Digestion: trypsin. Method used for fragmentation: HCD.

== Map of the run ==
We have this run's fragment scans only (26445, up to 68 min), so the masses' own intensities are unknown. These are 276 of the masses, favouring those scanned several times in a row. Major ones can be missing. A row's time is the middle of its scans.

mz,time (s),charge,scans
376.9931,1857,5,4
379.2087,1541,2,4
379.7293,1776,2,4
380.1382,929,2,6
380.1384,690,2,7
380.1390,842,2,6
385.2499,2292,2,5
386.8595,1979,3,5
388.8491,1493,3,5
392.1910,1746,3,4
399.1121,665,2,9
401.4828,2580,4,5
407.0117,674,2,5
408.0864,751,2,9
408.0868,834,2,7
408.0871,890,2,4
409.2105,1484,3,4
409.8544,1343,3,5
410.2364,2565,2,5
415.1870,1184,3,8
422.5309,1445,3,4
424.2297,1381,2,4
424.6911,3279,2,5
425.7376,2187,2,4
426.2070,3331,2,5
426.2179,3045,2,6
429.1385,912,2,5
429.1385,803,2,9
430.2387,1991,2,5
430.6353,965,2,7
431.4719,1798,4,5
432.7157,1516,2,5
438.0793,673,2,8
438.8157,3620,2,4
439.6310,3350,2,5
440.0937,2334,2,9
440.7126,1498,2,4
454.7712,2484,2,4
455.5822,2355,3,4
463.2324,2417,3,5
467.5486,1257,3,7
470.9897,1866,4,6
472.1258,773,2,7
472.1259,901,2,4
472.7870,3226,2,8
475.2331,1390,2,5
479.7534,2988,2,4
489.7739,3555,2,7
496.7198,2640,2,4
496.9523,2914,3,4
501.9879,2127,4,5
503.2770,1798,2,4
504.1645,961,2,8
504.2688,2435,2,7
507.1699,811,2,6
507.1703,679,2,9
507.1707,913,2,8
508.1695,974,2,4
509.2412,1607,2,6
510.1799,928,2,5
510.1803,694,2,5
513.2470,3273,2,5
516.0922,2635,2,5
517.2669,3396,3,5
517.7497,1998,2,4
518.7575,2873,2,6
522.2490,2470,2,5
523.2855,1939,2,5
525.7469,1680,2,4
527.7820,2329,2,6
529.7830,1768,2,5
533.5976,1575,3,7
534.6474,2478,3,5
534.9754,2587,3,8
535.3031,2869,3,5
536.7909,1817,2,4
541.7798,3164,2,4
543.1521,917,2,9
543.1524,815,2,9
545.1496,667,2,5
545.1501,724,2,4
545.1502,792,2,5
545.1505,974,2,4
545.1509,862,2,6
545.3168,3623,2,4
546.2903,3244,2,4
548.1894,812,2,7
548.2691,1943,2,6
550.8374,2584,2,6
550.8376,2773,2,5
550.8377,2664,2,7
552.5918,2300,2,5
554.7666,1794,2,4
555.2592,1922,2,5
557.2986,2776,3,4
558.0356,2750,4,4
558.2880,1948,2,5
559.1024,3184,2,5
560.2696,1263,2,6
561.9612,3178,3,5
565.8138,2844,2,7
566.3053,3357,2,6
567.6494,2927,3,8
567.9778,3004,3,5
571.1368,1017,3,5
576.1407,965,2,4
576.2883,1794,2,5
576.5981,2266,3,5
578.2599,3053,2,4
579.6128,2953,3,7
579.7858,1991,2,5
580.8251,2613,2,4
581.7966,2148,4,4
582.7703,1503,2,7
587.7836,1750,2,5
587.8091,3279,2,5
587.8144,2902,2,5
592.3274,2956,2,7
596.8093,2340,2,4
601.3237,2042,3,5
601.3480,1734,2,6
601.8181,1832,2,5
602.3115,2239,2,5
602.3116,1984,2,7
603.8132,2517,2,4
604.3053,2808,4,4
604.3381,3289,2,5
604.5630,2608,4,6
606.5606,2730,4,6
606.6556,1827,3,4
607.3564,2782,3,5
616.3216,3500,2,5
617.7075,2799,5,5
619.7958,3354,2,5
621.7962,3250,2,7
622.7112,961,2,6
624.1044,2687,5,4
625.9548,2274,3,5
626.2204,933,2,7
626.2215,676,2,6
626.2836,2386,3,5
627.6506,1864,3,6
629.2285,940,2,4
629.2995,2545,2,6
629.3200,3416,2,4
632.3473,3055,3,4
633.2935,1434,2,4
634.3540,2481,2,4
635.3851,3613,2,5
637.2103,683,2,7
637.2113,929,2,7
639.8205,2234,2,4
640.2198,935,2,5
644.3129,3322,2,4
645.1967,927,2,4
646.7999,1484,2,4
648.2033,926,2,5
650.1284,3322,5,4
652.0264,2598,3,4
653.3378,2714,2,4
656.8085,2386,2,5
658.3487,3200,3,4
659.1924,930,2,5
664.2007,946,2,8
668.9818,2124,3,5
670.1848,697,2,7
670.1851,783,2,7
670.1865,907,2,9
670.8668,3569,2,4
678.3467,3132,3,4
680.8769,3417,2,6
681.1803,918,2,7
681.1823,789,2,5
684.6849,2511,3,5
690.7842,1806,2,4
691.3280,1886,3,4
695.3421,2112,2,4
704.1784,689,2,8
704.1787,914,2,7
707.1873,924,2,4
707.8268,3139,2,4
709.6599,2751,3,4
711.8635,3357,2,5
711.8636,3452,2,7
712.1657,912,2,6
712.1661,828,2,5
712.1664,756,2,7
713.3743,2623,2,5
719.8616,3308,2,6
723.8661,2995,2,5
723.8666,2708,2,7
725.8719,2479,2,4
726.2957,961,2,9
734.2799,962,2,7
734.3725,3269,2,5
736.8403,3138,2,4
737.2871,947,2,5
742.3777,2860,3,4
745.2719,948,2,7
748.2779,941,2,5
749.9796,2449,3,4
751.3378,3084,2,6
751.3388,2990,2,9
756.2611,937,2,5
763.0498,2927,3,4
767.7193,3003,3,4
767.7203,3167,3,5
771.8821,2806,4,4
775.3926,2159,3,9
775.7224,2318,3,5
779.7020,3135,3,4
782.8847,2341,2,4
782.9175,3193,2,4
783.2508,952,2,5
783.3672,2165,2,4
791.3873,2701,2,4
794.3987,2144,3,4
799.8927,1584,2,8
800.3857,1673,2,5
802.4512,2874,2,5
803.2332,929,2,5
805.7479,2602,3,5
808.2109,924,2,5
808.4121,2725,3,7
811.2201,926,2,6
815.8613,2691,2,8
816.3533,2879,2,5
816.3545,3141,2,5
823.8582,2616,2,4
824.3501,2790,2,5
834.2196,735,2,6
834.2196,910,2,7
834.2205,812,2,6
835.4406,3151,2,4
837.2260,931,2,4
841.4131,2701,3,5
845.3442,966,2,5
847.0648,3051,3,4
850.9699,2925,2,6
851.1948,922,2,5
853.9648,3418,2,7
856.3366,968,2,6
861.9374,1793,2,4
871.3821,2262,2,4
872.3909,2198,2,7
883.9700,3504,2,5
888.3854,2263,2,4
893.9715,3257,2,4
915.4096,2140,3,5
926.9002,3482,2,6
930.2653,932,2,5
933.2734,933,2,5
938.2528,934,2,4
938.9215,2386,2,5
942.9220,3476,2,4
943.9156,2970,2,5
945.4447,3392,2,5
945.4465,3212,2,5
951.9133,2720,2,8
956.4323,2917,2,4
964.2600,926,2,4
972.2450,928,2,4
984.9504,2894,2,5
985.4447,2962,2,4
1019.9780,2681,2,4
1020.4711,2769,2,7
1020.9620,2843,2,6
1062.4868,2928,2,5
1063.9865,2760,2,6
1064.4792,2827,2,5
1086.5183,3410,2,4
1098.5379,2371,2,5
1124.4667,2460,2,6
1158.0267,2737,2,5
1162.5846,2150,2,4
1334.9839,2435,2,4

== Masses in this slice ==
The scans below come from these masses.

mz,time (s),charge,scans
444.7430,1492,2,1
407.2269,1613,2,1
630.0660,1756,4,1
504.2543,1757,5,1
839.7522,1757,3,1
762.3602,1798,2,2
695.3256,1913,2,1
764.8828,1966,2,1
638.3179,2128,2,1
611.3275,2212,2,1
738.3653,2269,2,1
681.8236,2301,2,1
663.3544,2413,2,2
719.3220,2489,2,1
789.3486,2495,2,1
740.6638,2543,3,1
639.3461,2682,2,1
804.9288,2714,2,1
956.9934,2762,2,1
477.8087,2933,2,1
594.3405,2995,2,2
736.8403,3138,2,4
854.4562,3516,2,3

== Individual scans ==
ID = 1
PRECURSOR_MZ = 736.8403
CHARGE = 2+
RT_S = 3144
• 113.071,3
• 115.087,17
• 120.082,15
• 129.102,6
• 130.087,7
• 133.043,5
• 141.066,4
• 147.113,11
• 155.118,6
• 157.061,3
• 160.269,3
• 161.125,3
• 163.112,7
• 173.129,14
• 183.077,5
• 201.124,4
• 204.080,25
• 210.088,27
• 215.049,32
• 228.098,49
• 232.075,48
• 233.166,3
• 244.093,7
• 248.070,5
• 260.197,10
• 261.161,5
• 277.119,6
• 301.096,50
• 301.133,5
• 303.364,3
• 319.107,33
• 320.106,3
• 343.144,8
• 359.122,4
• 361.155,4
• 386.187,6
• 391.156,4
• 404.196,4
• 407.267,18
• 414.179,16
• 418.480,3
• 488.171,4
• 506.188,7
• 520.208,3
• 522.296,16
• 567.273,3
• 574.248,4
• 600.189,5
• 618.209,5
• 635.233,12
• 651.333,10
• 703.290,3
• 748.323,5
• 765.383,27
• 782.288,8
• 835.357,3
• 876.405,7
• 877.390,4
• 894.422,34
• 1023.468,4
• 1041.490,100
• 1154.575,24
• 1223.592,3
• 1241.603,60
Peak annotations:
147.11,y1
260.20,y2
407.27,y3
522.30,y4
651.33,y5
765.38,y6
894.42,y7
1041.49,y8
1154.58,y9
1241.60,y10
232.08,b2
319.11,b3
129.10,y1-H2O
130.09,y1-NH3
876.41,y7-H2O
877.39,y7-NH3
1223.59,y10-H2O
301.10,b3-H2O
414.18,b4-H2O
204.08,a2
173.13,internal SI-CO
201.12,internal SI
233.17,internal IF-CO
244.09,internal EN
248.07,internal C[Carbamidomethyl]S
261.16,internal IF
277.12,internal FE
343.14,internal C[Carbamidomethyl]SI-H2O
359.12,internal NED
361.16,internal C[Carbamidomethyl]SI
506.19,internal NEDF
520.21,internal FENE
120.08,imm F
133.04,imm C(cam)
Best match: AC[Carbamidomethyl]SIFENEDFLK - 0.99

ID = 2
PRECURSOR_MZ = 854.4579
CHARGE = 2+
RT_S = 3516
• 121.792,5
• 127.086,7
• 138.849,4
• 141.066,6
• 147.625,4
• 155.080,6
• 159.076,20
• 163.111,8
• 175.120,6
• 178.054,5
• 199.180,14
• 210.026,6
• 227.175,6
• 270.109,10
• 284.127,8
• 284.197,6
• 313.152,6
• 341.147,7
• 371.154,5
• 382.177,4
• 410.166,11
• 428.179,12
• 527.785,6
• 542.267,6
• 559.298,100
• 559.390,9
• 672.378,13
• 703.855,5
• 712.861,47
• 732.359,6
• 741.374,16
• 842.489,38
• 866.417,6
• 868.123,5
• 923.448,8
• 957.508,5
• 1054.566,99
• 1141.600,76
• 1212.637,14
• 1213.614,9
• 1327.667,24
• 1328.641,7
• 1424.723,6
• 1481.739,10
Peak annotations: no ion series assigned
Best match: no peptide assigned

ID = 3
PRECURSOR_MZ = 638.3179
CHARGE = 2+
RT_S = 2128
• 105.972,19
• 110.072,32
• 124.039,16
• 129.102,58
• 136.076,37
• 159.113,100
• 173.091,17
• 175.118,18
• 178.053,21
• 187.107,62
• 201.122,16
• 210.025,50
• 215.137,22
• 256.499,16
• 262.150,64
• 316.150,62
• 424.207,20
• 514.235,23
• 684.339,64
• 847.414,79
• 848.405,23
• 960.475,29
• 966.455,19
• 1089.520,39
Peak annotations:
175.12,y1
262.15,y2
514.24,y4
684.34,y6
424.21,y7++
1089.52,y9
187.11,b2
316.15,b3
159.11,a2
110.07,imm H
136.08,imm Y
Best match: SVEIYGIHDSR - 0.99

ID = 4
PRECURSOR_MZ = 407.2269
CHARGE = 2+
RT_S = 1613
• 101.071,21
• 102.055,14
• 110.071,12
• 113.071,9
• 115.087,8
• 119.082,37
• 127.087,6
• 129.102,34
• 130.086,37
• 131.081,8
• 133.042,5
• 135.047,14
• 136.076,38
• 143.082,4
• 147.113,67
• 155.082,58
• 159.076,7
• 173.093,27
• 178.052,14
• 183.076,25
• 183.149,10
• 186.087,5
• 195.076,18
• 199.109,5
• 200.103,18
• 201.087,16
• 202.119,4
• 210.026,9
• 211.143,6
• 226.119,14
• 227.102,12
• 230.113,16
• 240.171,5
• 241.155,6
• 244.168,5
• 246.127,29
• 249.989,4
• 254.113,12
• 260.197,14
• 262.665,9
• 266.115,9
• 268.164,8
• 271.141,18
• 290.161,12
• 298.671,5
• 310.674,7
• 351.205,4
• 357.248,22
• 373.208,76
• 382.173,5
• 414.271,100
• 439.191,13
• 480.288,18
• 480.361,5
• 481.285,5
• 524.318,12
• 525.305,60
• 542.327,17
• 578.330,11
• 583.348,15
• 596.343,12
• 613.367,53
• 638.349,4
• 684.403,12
Peak annotations:
147.11,y1
260.20,y2
357.25,y3
414.27,y4
542.33,y5
613.37,y6
684.40,y7
201.09,b2
129.10,y1-H2O
130.09,y1-NH3
525.31,y5-NH3
596.34,y6-NH3
298.67,y6-NH3++
183.08,b2-H2O
254.11,b3-H2O
382.17,b4-H2O
439.19,b5-H2O
102.06,a1
173.09,a2
115.09,internal AA-CO
127.09,internal GP-CO
143.08,internal AA
155.08,internal GP
183.15,internal PL-CO
186.09,internal QG
200.10,internal AQ
211.14,internal PL
268.16,internal GPL
271.14,internal AAQ
101.07,imm Q
Best match: EAAQGPLK - 0.99

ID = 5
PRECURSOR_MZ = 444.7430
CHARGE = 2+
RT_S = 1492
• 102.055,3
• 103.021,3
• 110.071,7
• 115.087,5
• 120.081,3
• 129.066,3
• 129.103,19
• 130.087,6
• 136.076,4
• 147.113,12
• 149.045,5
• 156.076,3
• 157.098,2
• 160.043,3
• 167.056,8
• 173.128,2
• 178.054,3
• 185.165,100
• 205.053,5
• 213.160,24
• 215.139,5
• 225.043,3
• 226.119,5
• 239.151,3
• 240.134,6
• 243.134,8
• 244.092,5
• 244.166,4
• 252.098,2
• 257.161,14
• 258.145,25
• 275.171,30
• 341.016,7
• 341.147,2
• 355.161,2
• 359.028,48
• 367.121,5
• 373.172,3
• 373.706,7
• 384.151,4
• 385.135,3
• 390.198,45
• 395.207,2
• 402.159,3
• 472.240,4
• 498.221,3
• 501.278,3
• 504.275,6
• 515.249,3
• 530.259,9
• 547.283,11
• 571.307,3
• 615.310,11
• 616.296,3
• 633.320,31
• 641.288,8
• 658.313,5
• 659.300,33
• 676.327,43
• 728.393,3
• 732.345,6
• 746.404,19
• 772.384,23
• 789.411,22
Peak annotations:
147.11,y1
275.17,y2
390.20,y3
547.28,y4
676.33,y5
789.41,y6
395.21,y6++
213.16,b2
129.10,y1-H2O
130.09,y1-NH3
257.16,y2-H2O
258.15,y2-NH3
373.17,y3-NH3
530.26,y4-NH3
658.31,y5-H2O
659.30,y5-NH3
772.38,y6-NH3
185.17,a2
215.14,internal LE-CO
243.13,internal LE
244.09,internal DQ
384.15,internal ER[Deamidated]D-H2O
402.16,internal ER[Deamidated]D
515.25,internal LER[Deamidated]D
102.06,imm E
Best match: VLER[Deamidated]DQK - 0.90

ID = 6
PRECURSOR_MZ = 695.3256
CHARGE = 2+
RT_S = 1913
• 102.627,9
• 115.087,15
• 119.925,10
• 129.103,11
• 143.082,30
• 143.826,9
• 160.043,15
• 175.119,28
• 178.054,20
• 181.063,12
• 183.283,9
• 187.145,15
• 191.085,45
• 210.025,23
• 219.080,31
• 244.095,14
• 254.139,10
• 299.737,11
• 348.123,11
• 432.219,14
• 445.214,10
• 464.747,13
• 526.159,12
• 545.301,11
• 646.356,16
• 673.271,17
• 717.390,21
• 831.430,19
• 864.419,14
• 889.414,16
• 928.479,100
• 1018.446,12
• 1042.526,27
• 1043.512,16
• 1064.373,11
Peak annotations:
175.12,y1
432.22,y3
545.30,y4
646.36,y5
717.39,y6
831.43,y7
928.48,y8
464.75,y8++
1042.53,y9
219.08,b2
348.12,b3
673.27,b6
191.09,a2
244.10,internal EN
Best match: SMENPNATIQER - 0.99

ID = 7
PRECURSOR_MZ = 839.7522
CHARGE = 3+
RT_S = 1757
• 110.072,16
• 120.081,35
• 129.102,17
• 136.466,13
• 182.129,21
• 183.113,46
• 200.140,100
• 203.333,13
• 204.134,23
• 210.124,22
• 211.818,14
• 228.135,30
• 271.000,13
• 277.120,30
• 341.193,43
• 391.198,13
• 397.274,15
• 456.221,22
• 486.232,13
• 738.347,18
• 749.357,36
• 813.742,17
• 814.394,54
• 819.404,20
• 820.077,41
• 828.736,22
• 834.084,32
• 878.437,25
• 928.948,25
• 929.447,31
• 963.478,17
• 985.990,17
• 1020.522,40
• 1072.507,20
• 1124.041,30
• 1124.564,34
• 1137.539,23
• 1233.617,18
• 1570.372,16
Peak annotations:
204.13,y2
341.19,y3
456.22,y4
1020.52,y10
1233.62,y12
814.39,y15++
878.44,y16++
228.14,b2
129.10,y1-H2O
210.12,b2-H2O
486.23,b4-H2O
819.40,b14-NH3++
200.14,a2
277.12,internal FE
110.07,imm H
120.08,imm F
Best match: QVFERTKPHC[Carbamidomethyl]NVGTIGHVDHGK selected as M+1 - 0.70; or QVFERTKPHC[Carbamidomethyl]N[Deamidated]VGTIGHVDHGK - 0.10; or Q[Deamidated]VFERTKPHC[Carbamidomethyl]NVGTIGHVDHGK - 0.10
The 1 Da shift has two readings: isotope or deamidation.

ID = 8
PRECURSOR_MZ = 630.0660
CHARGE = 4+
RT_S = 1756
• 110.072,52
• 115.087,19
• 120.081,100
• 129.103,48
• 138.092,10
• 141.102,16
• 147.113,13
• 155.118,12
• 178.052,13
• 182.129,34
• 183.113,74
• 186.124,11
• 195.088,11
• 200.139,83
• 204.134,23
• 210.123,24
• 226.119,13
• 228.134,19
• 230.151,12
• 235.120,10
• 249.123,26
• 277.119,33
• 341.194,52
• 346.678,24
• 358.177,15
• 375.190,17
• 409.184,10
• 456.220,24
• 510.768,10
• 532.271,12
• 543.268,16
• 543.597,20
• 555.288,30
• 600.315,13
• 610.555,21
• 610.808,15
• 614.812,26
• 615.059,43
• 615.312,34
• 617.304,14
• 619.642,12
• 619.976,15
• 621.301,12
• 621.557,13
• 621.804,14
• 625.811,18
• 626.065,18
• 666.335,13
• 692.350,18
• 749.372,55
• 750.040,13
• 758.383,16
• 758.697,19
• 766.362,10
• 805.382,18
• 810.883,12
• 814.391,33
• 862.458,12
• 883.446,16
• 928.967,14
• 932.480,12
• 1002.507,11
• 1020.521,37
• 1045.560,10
Peak annotations:
147.11,y1
204.13,y2
341.19,y3
456.22,y4
555.29,y5
692.35,y6
346.68,y6++
749.37,y7
375.19,y7++
862.46,y8
1020.52,y10
510.77,y10++
766.36,y14++
543.60,y15+++
619.98,y17+++
228.13,b2
129.10,y1-H2O
186.12,y2-H2O
1002.51,y10-H2O
210.12,b2-H2O
358.18,b3-NH3
200.14,a2
625.81,precursor-NH3++++
195.09,internal GH
230.15,internal TK
235.12,internal PH
249.12,internal FE-CO
277.12,internal FE
409.18,internal GHVD
110.07,imm H
120.08,imm F
626.07,precursor-NH3++++ iso1
Best match: QVFERTKPHC[Carbamidomethyl]N[Deamidated]VGTIGHVDHGK - 0.70; or QVFERTKPHC[Carbamidomethyl]NVGTIGHVDHGK selected as M+1 - 0.15
The 1 Da shift has two readings: isotope or deamidation.

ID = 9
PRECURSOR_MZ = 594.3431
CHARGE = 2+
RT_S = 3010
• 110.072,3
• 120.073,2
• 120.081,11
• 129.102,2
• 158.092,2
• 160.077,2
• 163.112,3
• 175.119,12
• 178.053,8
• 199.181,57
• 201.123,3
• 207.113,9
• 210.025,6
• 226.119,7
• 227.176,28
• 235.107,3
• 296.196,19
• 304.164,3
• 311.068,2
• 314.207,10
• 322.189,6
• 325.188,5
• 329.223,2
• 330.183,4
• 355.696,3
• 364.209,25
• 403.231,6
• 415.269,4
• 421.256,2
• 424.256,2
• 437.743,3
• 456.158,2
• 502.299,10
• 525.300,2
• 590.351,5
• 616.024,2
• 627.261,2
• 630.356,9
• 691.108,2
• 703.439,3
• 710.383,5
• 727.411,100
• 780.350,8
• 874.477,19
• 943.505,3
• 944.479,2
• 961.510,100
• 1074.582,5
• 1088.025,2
Peak annotations:
175.12,y1
304.16,y2
403.23,y3
502.30,y4
630.36,y5
727.41,y6
364.21,y6++
874.48,y7
437.74,y7++
961.51,y8
227.18,b2
314.21,b3
158.09,y1-NH3
710.38,y6-NH3
355.70,y6-NH3++
943.51,y8-H2O
944.48,y8-NH3
296.20,b3-H2O
199.18,a2
201.12,internal LS
207.11,internal SF-CO
226.12,internal PQ
235.11,internal SF
325.19,internal PQV
424.26,internal PQVV
120.08,imm F
Best match: LLSFPQVVER - 0.99

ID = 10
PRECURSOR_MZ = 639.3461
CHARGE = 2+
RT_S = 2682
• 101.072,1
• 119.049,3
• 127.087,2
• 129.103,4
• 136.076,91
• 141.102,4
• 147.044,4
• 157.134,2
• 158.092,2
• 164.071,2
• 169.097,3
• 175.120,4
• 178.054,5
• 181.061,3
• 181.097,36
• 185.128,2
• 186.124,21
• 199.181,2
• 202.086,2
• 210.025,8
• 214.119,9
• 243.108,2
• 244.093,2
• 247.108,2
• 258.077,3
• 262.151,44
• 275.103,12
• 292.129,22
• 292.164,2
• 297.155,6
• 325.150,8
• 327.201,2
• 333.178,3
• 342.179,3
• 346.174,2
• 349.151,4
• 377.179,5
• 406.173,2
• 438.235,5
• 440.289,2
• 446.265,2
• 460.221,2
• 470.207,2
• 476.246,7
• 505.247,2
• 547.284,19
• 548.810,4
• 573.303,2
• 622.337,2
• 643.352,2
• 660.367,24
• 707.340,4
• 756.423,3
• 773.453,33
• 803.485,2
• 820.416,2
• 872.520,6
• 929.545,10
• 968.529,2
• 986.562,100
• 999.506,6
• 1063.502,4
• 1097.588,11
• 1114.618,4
Peak annotations:
175.12,y1
262.15,y2
377.18,y3
476.25,y4
547.28,y5
660.37,y6
773.45,y7
872.52,y8
929.55,y9
986.56,y10
1114.62,y11
292.13,b2
349.15,b3
406.17,b4
158.09,y1-NH3
756.42,y7-NH3
1097.59,y11-NH3
548.81,y11-H2O++
275.10,b2-NH3
999.51,b10-NH3
157.13,internal LA-CO
185.13,internal LA
214.12,internal GGV
243.11,internal QGG
327.20,internal GGVL
342.18,internal QGGV
101.07,imm Q
136.08,imm Y
Best match: YQGGVLLAVDSR - 0.99

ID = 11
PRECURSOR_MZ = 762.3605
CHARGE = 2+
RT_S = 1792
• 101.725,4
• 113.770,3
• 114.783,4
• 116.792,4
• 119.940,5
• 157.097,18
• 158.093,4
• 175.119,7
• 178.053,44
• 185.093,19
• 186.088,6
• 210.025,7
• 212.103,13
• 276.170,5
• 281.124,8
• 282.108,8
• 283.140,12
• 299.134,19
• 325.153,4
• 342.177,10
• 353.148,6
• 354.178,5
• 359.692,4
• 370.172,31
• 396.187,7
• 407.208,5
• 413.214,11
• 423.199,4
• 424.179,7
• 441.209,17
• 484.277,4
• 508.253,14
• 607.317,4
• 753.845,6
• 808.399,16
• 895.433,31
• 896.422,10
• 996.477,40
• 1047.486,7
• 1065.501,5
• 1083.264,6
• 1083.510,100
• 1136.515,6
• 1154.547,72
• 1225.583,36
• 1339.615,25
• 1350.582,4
Peak annotations:
175.12,y1
276.17,y2
407.21,y3
508.25,y4
808.40,y7
895.43,y8
996.48,y9
1083.51,y10
1154.55,y11
1225.58,y12
1339.62,y13
185.09,b2
299.13,b3
370.17,b4
441.21,b5
158.09,y1-NH3
396.19,y7-NH3++
1065.50,y10-H2O
281.12,b3-H2O
282.11,b3-NH3
353.15,b4-NH3
423.20,b5-H2O
424.18,b5-NH3
157.10,a2
342.18,a4
413.21,a5
753.85,precursor-NH3++
186.09,internal NA
212.10,internal PN
283.14,internal PNA
354.18,internal PNAA
Best match: SPNAASTSSNVTMTR - 0.99

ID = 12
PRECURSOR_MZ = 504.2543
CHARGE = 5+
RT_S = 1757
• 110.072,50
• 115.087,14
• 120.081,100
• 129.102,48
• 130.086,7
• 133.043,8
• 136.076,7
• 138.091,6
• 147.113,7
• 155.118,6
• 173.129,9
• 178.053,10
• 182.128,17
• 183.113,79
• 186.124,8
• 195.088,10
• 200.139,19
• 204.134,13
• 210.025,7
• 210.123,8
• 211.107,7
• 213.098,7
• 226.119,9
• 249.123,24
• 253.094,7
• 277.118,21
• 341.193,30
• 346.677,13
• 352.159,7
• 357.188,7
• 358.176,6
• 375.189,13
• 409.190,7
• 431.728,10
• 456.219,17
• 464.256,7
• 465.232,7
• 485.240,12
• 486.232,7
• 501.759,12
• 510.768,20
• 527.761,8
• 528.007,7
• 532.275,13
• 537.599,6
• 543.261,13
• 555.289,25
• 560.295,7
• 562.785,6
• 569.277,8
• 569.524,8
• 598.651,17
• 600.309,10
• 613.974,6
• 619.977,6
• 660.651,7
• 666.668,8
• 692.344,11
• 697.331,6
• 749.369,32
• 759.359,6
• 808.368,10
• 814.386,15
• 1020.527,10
Peak annotations:
147.11,y1
204.13,y2
341.19,y3
456.22,y4
555.29,y5
692.34,y6
346.68,y6++
749.37,y7
375.19,y7++
431.73,y8++
1020.53,y10
510.77,y10++
560.30,y11++
697.33,y13++
465.23,y13+++
814.39,y15++
543.26,y15+++
562.79,b9++
129.10,y1-H2O
130.09,y1-NH3
186.12,y2-H2O
501.76,y10-H2O++
211.11,b2-H2O
358.18,b3-H2O
195.09,internal GH
249.12,internal FE-CO
253.09,internal DH
277.12,internal FE
352.16,internal HVD
110.07,imm H
120.08,imm F
133.04,imm C(cam)
Best match: Q[Deamidated]VFERTKPHC[Carbamidomethyl]NVGTIGHVDHGK - 0.50; or QVFERTKPHC[Carbamidomethyl]NVGTIGHVDHGK selected as M+1 - 0.20; or QVFERTKPHC[Carbamidomethyl]N[Deamidated]VGTIGHVDHGK - 0.20
The 1 Da shift has two readings: isotope or deamidation.

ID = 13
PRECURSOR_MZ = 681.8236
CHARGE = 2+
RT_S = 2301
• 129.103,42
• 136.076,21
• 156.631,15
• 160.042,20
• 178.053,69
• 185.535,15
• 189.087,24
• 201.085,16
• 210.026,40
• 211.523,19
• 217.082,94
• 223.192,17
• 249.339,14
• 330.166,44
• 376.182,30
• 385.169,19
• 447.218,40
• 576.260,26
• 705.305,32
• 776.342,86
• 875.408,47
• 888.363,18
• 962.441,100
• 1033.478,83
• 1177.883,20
Peak annotations:
376.18,y3
447.22,y4
576.26,y5
705.31,y6
776.34,y7
875.41,y8
962.44,y9
1033.48,y10
217.08,b2
330.17,b3
129.10,y1-H2O
189.09,a2
201.09,internal AE
Best match: TDIASVAEEANDK - 0.99

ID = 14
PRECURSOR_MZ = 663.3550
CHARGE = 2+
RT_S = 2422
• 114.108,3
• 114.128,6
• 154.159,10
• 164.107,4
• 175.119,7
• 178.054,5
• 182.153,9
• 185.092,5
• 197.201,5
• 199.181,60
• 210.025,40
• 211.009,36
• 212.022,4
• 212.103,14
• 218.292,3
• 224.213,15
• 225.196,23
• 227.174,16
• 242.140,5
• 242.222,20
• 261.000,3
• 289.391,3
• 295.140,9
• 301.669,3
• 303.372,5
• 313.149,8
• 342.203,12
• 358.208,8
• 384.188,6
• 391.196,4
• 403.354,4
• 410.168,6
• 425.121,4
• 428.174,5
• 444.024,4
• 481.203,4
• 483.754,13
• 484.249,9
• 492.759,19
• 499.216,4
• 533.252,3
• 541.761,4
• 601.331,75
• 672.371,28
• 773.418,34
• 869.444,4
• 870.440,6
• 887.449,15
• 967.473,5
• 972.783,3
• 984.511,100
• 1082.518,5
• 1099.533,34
Peak annotations:
175.12,y1
391.20,y3
601.33,y5
672.37,y6
773.42,y7
887.45,y8
984.51,y9
492.76,y9++
1099.53,y10
227.17,b2
342.20,b3
869.44,y8-H2O
870.44,y8-NH3
967.47,y9-NH3
483.75,y9-H2O++
484.25,y9-NH3++
1082.52,y10-NH3
541.76,y10-NH3++
199.18,a2
212.10,internal PN
295.14,internal PNT-H2O
313.15,internal PNT
384.19,internal PNTA
Best match: LIDPNTAPLSER - 0.99

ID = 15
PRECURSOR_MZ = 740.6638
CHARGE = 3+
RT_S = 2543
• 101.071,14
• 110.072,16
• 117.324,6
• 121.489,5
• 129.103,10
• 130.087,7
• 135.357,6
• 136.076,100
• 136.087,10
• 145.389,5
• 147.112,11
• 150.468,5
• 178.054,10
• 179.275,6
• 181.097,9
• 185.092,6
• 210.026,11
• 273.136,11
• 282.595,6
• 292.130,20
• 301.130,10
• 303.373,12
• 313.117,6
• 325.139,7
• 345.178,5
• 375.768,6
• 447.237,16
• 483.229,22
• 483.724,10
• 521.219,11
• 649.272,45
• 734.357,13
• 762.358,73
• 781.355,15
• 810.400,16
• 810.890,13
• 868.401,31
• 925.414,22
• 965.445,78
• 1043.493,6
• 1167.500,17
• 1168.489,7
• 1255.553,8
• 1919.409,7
Peak annotations:
147.11,y1
447.24,y4
781.36,y7
868.40,y8
965.45,y9
483.23,y9++
1167.50,y11
301.13,b2
521.22,b4
649.27,b5
325.14,b5++
762.36,b6
925.41,b7
1255.55,b10
129.10,y1-H2O
130.09,y1-NH3
273.14,a2
734.36,a6
185.09,internal PS
292.13,internal YQ
101.07,imm Q
110.07,imm H
136.08,imm Y
Best match: HYGYQLYQSDPSGNYGGWK - 0.99

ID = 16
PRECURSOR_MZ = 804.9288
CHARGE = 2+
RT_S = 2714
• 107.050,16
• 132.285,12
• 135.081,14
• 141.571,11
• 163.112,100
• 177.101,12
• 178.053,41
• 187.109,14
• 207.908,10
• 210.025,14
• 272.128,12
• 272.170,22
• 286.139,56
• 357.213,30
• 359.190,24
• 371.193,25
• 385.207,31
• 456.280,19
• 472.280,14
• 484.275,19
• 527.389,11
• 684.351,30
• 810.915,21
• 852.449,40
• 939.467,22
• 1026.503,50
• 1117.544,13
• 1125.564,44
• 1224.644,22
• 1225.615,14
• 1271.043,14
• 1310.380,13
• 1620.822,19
Peak annotations:
359.19,y3
472.28,y4
684.35,y6
852.45,y8
939.47,y9
1026.50,y10
1125.56,y11
1224.64,y12
286.14,b3
385.21,b4
484.28,b5
357.21,a4
456.28,a5
187.11,internal VS
371.19,internal GDVV
Best match: LGDVVVSSPAPDLPDK - 0.99

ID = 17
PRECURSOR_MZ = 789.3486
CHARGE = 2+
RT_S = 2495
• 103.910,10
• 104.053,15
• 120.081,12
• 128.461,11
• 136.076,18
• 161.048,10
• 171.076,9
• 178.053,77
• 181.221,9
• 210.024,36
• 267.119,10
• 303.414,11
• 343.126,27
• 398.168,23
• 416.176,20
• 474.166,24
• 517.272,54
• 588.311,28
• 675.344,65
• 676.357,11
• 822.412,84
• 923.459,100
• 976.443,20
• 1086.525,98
Peak annotations:
517.27,y5
588.31,y6
675.34,y7
822.41,y8
923.46,y9
1086.53,y10
343.13,b4-H2O
474.17,b5-H2O
104.05,imm M
120.08,imm F
136.08,imm Y
Best match: ESSGMYTFSAPTSGR - 0.90

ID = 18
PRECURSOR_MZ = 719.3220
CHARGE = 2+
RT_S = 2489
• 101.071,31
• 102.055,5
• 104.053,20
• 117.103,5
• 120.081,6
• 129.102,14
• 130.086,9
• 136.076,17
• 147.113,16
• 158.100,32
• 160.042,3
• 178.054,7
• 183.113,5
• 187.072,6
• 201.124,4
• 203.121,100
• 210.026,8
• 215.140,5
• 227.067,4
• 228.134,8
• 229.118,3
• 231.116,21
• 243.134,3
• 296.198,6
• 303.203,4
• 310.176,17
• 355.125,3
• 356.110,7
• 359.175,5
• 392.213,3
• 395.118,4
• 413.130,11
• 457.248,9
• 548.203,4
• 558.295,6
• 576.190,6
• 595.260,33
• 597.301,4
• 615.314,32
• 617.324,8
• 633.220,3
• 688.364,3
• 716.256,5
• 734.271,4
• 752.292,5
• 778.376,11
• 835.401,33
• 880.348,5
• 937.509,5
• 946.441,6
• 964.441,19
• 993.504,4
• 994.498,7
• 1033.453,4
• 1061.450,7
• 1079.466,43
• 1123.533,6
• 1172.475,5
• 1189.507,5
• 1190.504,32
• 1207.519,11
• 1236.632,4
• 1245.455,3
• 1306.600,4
Peak annotations:
147.11,y1
310.18,y2
457.25,y3
558.30,y4
615.31,y5
778.38,y6
835.40,y7
964.44,y8
1079.47,y9
1207.52,y10
1306.60,y11
231.12,b2
359.18,b3
880.35,b8
129.10,y1-H2O
130.09,y1-NH3
597.30,y5-H2O
946.44,y8-H2O
1061.45,y9-H2O
1189.51,y10-H2O
1190.50,y10-NH3
595.26,y10-H2O++
203.12,a2
187.07,internal EG
228.13,internal VQ
101.07,imm Q
102.06,imm E
104.05,imm M
120.08,imm F
136.08,imm Y
Best match: MVQN[Deamidated]EGYGTFYK - 0.99

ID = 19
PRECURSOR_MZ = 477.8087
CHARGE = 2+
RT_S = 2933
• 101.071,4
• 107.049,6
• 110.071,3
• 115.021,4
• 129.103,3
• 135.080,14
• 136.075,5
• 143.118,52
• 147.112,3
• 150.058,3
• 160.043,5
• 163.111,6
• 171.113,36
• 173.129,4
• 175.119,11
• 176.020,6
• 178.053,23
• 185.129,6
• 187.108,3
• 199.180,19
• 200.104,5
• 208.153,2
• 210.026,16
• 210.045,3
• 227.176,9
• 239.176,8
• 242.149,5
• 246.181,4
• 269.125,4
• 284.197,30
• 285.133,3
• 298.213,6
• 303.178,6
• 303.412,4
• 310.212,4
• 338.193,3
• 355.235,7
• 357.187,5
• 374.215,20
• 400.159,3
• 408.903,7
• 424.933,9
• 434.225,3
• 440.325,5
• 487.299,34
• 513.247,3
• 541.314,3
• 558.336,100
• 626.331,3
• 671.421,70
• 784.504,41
Peak annotations:
175.12,y1
303.18,y2
374.22,y3
487.30,y4
558.34,y5
671.42,y6
784.50,y7
171.11,b2
284.20,b3
357.19,y3-NH3
541.31,y5-NH3
143.12,a2
185.13,internal LA
199.18,internal IL-CO
200.10,internal AQ
227.18,internal IL
298.21,internal LLA
101.07,imm Q
Best match: GILLALAQR - 0.99

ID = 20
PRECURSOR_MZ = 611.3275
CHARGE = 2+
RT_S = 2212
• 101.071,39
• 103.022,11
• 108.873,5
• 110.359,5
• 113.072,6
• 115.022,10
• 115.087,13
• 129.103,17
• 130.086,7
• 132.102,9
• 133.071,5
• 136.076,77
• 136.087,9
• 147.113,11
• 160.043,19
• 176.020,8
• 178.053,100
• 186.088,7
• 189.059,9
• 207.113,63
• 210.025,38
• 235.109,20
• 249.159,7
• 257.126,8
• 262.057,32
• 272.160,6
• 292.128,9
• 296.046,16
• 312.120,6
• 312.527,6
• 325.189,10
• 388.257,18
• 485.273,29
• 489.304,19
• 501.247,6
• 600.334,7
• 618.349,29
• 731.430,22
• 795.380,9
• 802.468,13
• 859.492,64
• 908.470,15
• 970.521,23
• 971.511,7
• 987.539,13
Peak annotations:
147.11,y1
388.26,y4
489.30,y5
618.35,y6
731.43,y7
802.47,y8
859.49,y9
987.54,y10
235.11,b2
129.10,y1-H2O
130.09,y1-NH3
600.33,y6-H2O
970.52,y10-NH3
485.27,y10-H2O++
207.11,a2
186.09,internal QG
257.13,internal QGA
272.16,internal TGL
292.13,internal YQ
101.07,imm Q
136.08,imm Y
Best match: AYQGAIETGLAK - 0.99

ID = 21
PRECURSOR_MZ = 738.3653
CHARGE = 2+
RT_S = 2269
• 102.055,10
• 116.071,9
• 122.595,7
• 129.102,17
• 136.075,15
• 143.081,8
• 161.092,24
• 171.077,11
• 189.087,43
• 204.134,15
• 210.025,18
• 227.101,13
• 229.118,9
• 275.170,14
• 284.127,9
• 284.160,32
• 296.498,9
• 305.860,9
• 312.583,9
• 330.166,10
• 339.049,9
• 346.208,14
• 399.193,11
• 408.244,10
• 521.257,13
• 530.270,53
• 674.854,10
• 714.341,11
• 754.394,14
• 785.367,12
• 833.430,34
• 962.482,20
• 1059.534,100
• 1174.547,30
Peak annotations:
204.13,y2
275.17,y3
346.21,y4
833.43,y9
962.48,y10
1059.53,y11
530.27,y11++
1174.55,y12
189.09,b2
129.10,y1-H2O
521.26,y11-H2O++
171.08,b2-H2O
284.16,b3-H2O
399.19,b4-H2O
161.09,a2
143.08,internal AA
227.10,internal PE
229.12,internal ID
284.13,internal PEG
330.17,internal TID
102.06,imm E
Best match: STIDPEGTSELAAGK - 0.99

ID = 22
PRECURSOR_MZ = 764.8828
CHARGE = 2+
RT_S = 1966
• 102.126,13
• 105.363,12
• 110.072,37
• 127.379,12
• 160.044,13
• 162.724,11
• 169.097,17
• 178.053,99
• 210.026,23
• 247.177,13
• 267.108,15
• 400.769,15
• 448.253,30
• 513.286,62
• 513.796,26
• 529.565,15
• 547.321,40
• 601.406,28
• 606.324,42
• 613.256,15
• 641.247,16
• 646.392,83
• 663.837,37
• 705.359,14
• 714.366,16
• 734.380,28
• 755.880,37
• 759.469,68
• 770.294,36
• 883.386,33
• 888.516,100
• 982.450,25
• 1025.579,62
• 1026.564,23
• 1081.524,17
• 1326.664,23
Peak annotations:
448.25,y4
547.32,y5
646.39,y6
759.47,y7
888.52,y8
1025.58,y9
513.29,y9++
606.32,y11++
1326.66,y12
663.84,y12++
714.37,y13++
641.25,b6
770.29,b7
883.39,b8
982.45,b9
1081.52,b10
705.36,y13-H2O++
613.26,a6
755.88,precursor-H2O++
267.11,internal EH
110.07,imm H
Best match: TTDGEHEIVVATTR - 0.99

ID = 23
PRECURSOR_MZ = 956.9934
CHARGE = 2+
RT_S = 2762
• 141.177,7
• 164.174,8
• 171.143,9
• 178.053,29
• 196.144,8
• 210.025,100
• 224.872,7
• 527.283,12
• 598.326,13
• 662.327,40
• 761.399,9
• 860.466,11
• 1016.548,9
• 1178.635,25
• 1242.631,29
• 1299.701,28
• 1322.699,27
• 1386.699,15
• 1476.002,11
Peak annotations:
662.33,y6
761.40,y7
860.47,y8
1016.55,y10
1242.63,y12
1386.70,y14
527.28,b5
598.33,y6-CH4SO
1322.70,y14-CH4SO
Best match: AIENVGSPEGVVVPGVM[Oxidation]SR - 0.90

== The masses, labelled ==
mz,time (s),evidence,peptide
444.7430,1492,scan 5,VLER[Deamidated]DQK
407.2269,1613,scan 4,EAAQGPLK
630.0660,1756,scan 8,QVFERTKPHC[Carbamidomethyl]N[Deamidated]VGTIGHVDHGK (uncertain)
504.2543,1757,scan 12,Q[Deamidated]VFERTKPHC[Carbamidomethyl]NVGTIGHVDHGK (uncertain)
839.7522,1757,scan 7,QVFERTKPHC[Carbamidomethyl]NVGTIGHVDHGK selected as M+1 (uncertain)
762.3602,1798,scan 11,SPNAASTSSNVTMTR
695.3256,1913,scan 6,SMENPNATIQER
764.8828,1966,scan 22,TTDGEHEIVVATTR
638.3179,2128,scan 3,SVEIYGIHDSR
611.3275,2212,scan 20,AYQGAIETGLAK
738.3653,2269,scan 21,STIDPEGTSELAAGK
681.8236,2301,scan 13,TDIASVAEEANDK
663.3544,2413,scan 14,LIDPNTAPLSER
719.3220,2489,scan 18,MVQN[Deamidated]EGYGTFYK
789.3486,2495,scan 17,ESSGMYTFSAPTSGR
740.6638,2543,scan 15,HYGYQLYQSDPSGNYGGWK
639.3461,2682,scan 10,YQGGVLLAVDSR
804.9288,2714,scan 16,LGDVVVSSPAPDLPDK
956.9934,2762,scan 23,AIENVGSPEGVVVPGVM[Oxidation]SR
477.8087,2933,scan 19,GILLALAQR
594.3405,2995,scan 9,LLSFPQVVER
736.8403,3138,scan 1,AC[Carbamidomethyl]SIFENEDFLK
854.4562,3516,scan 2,unknown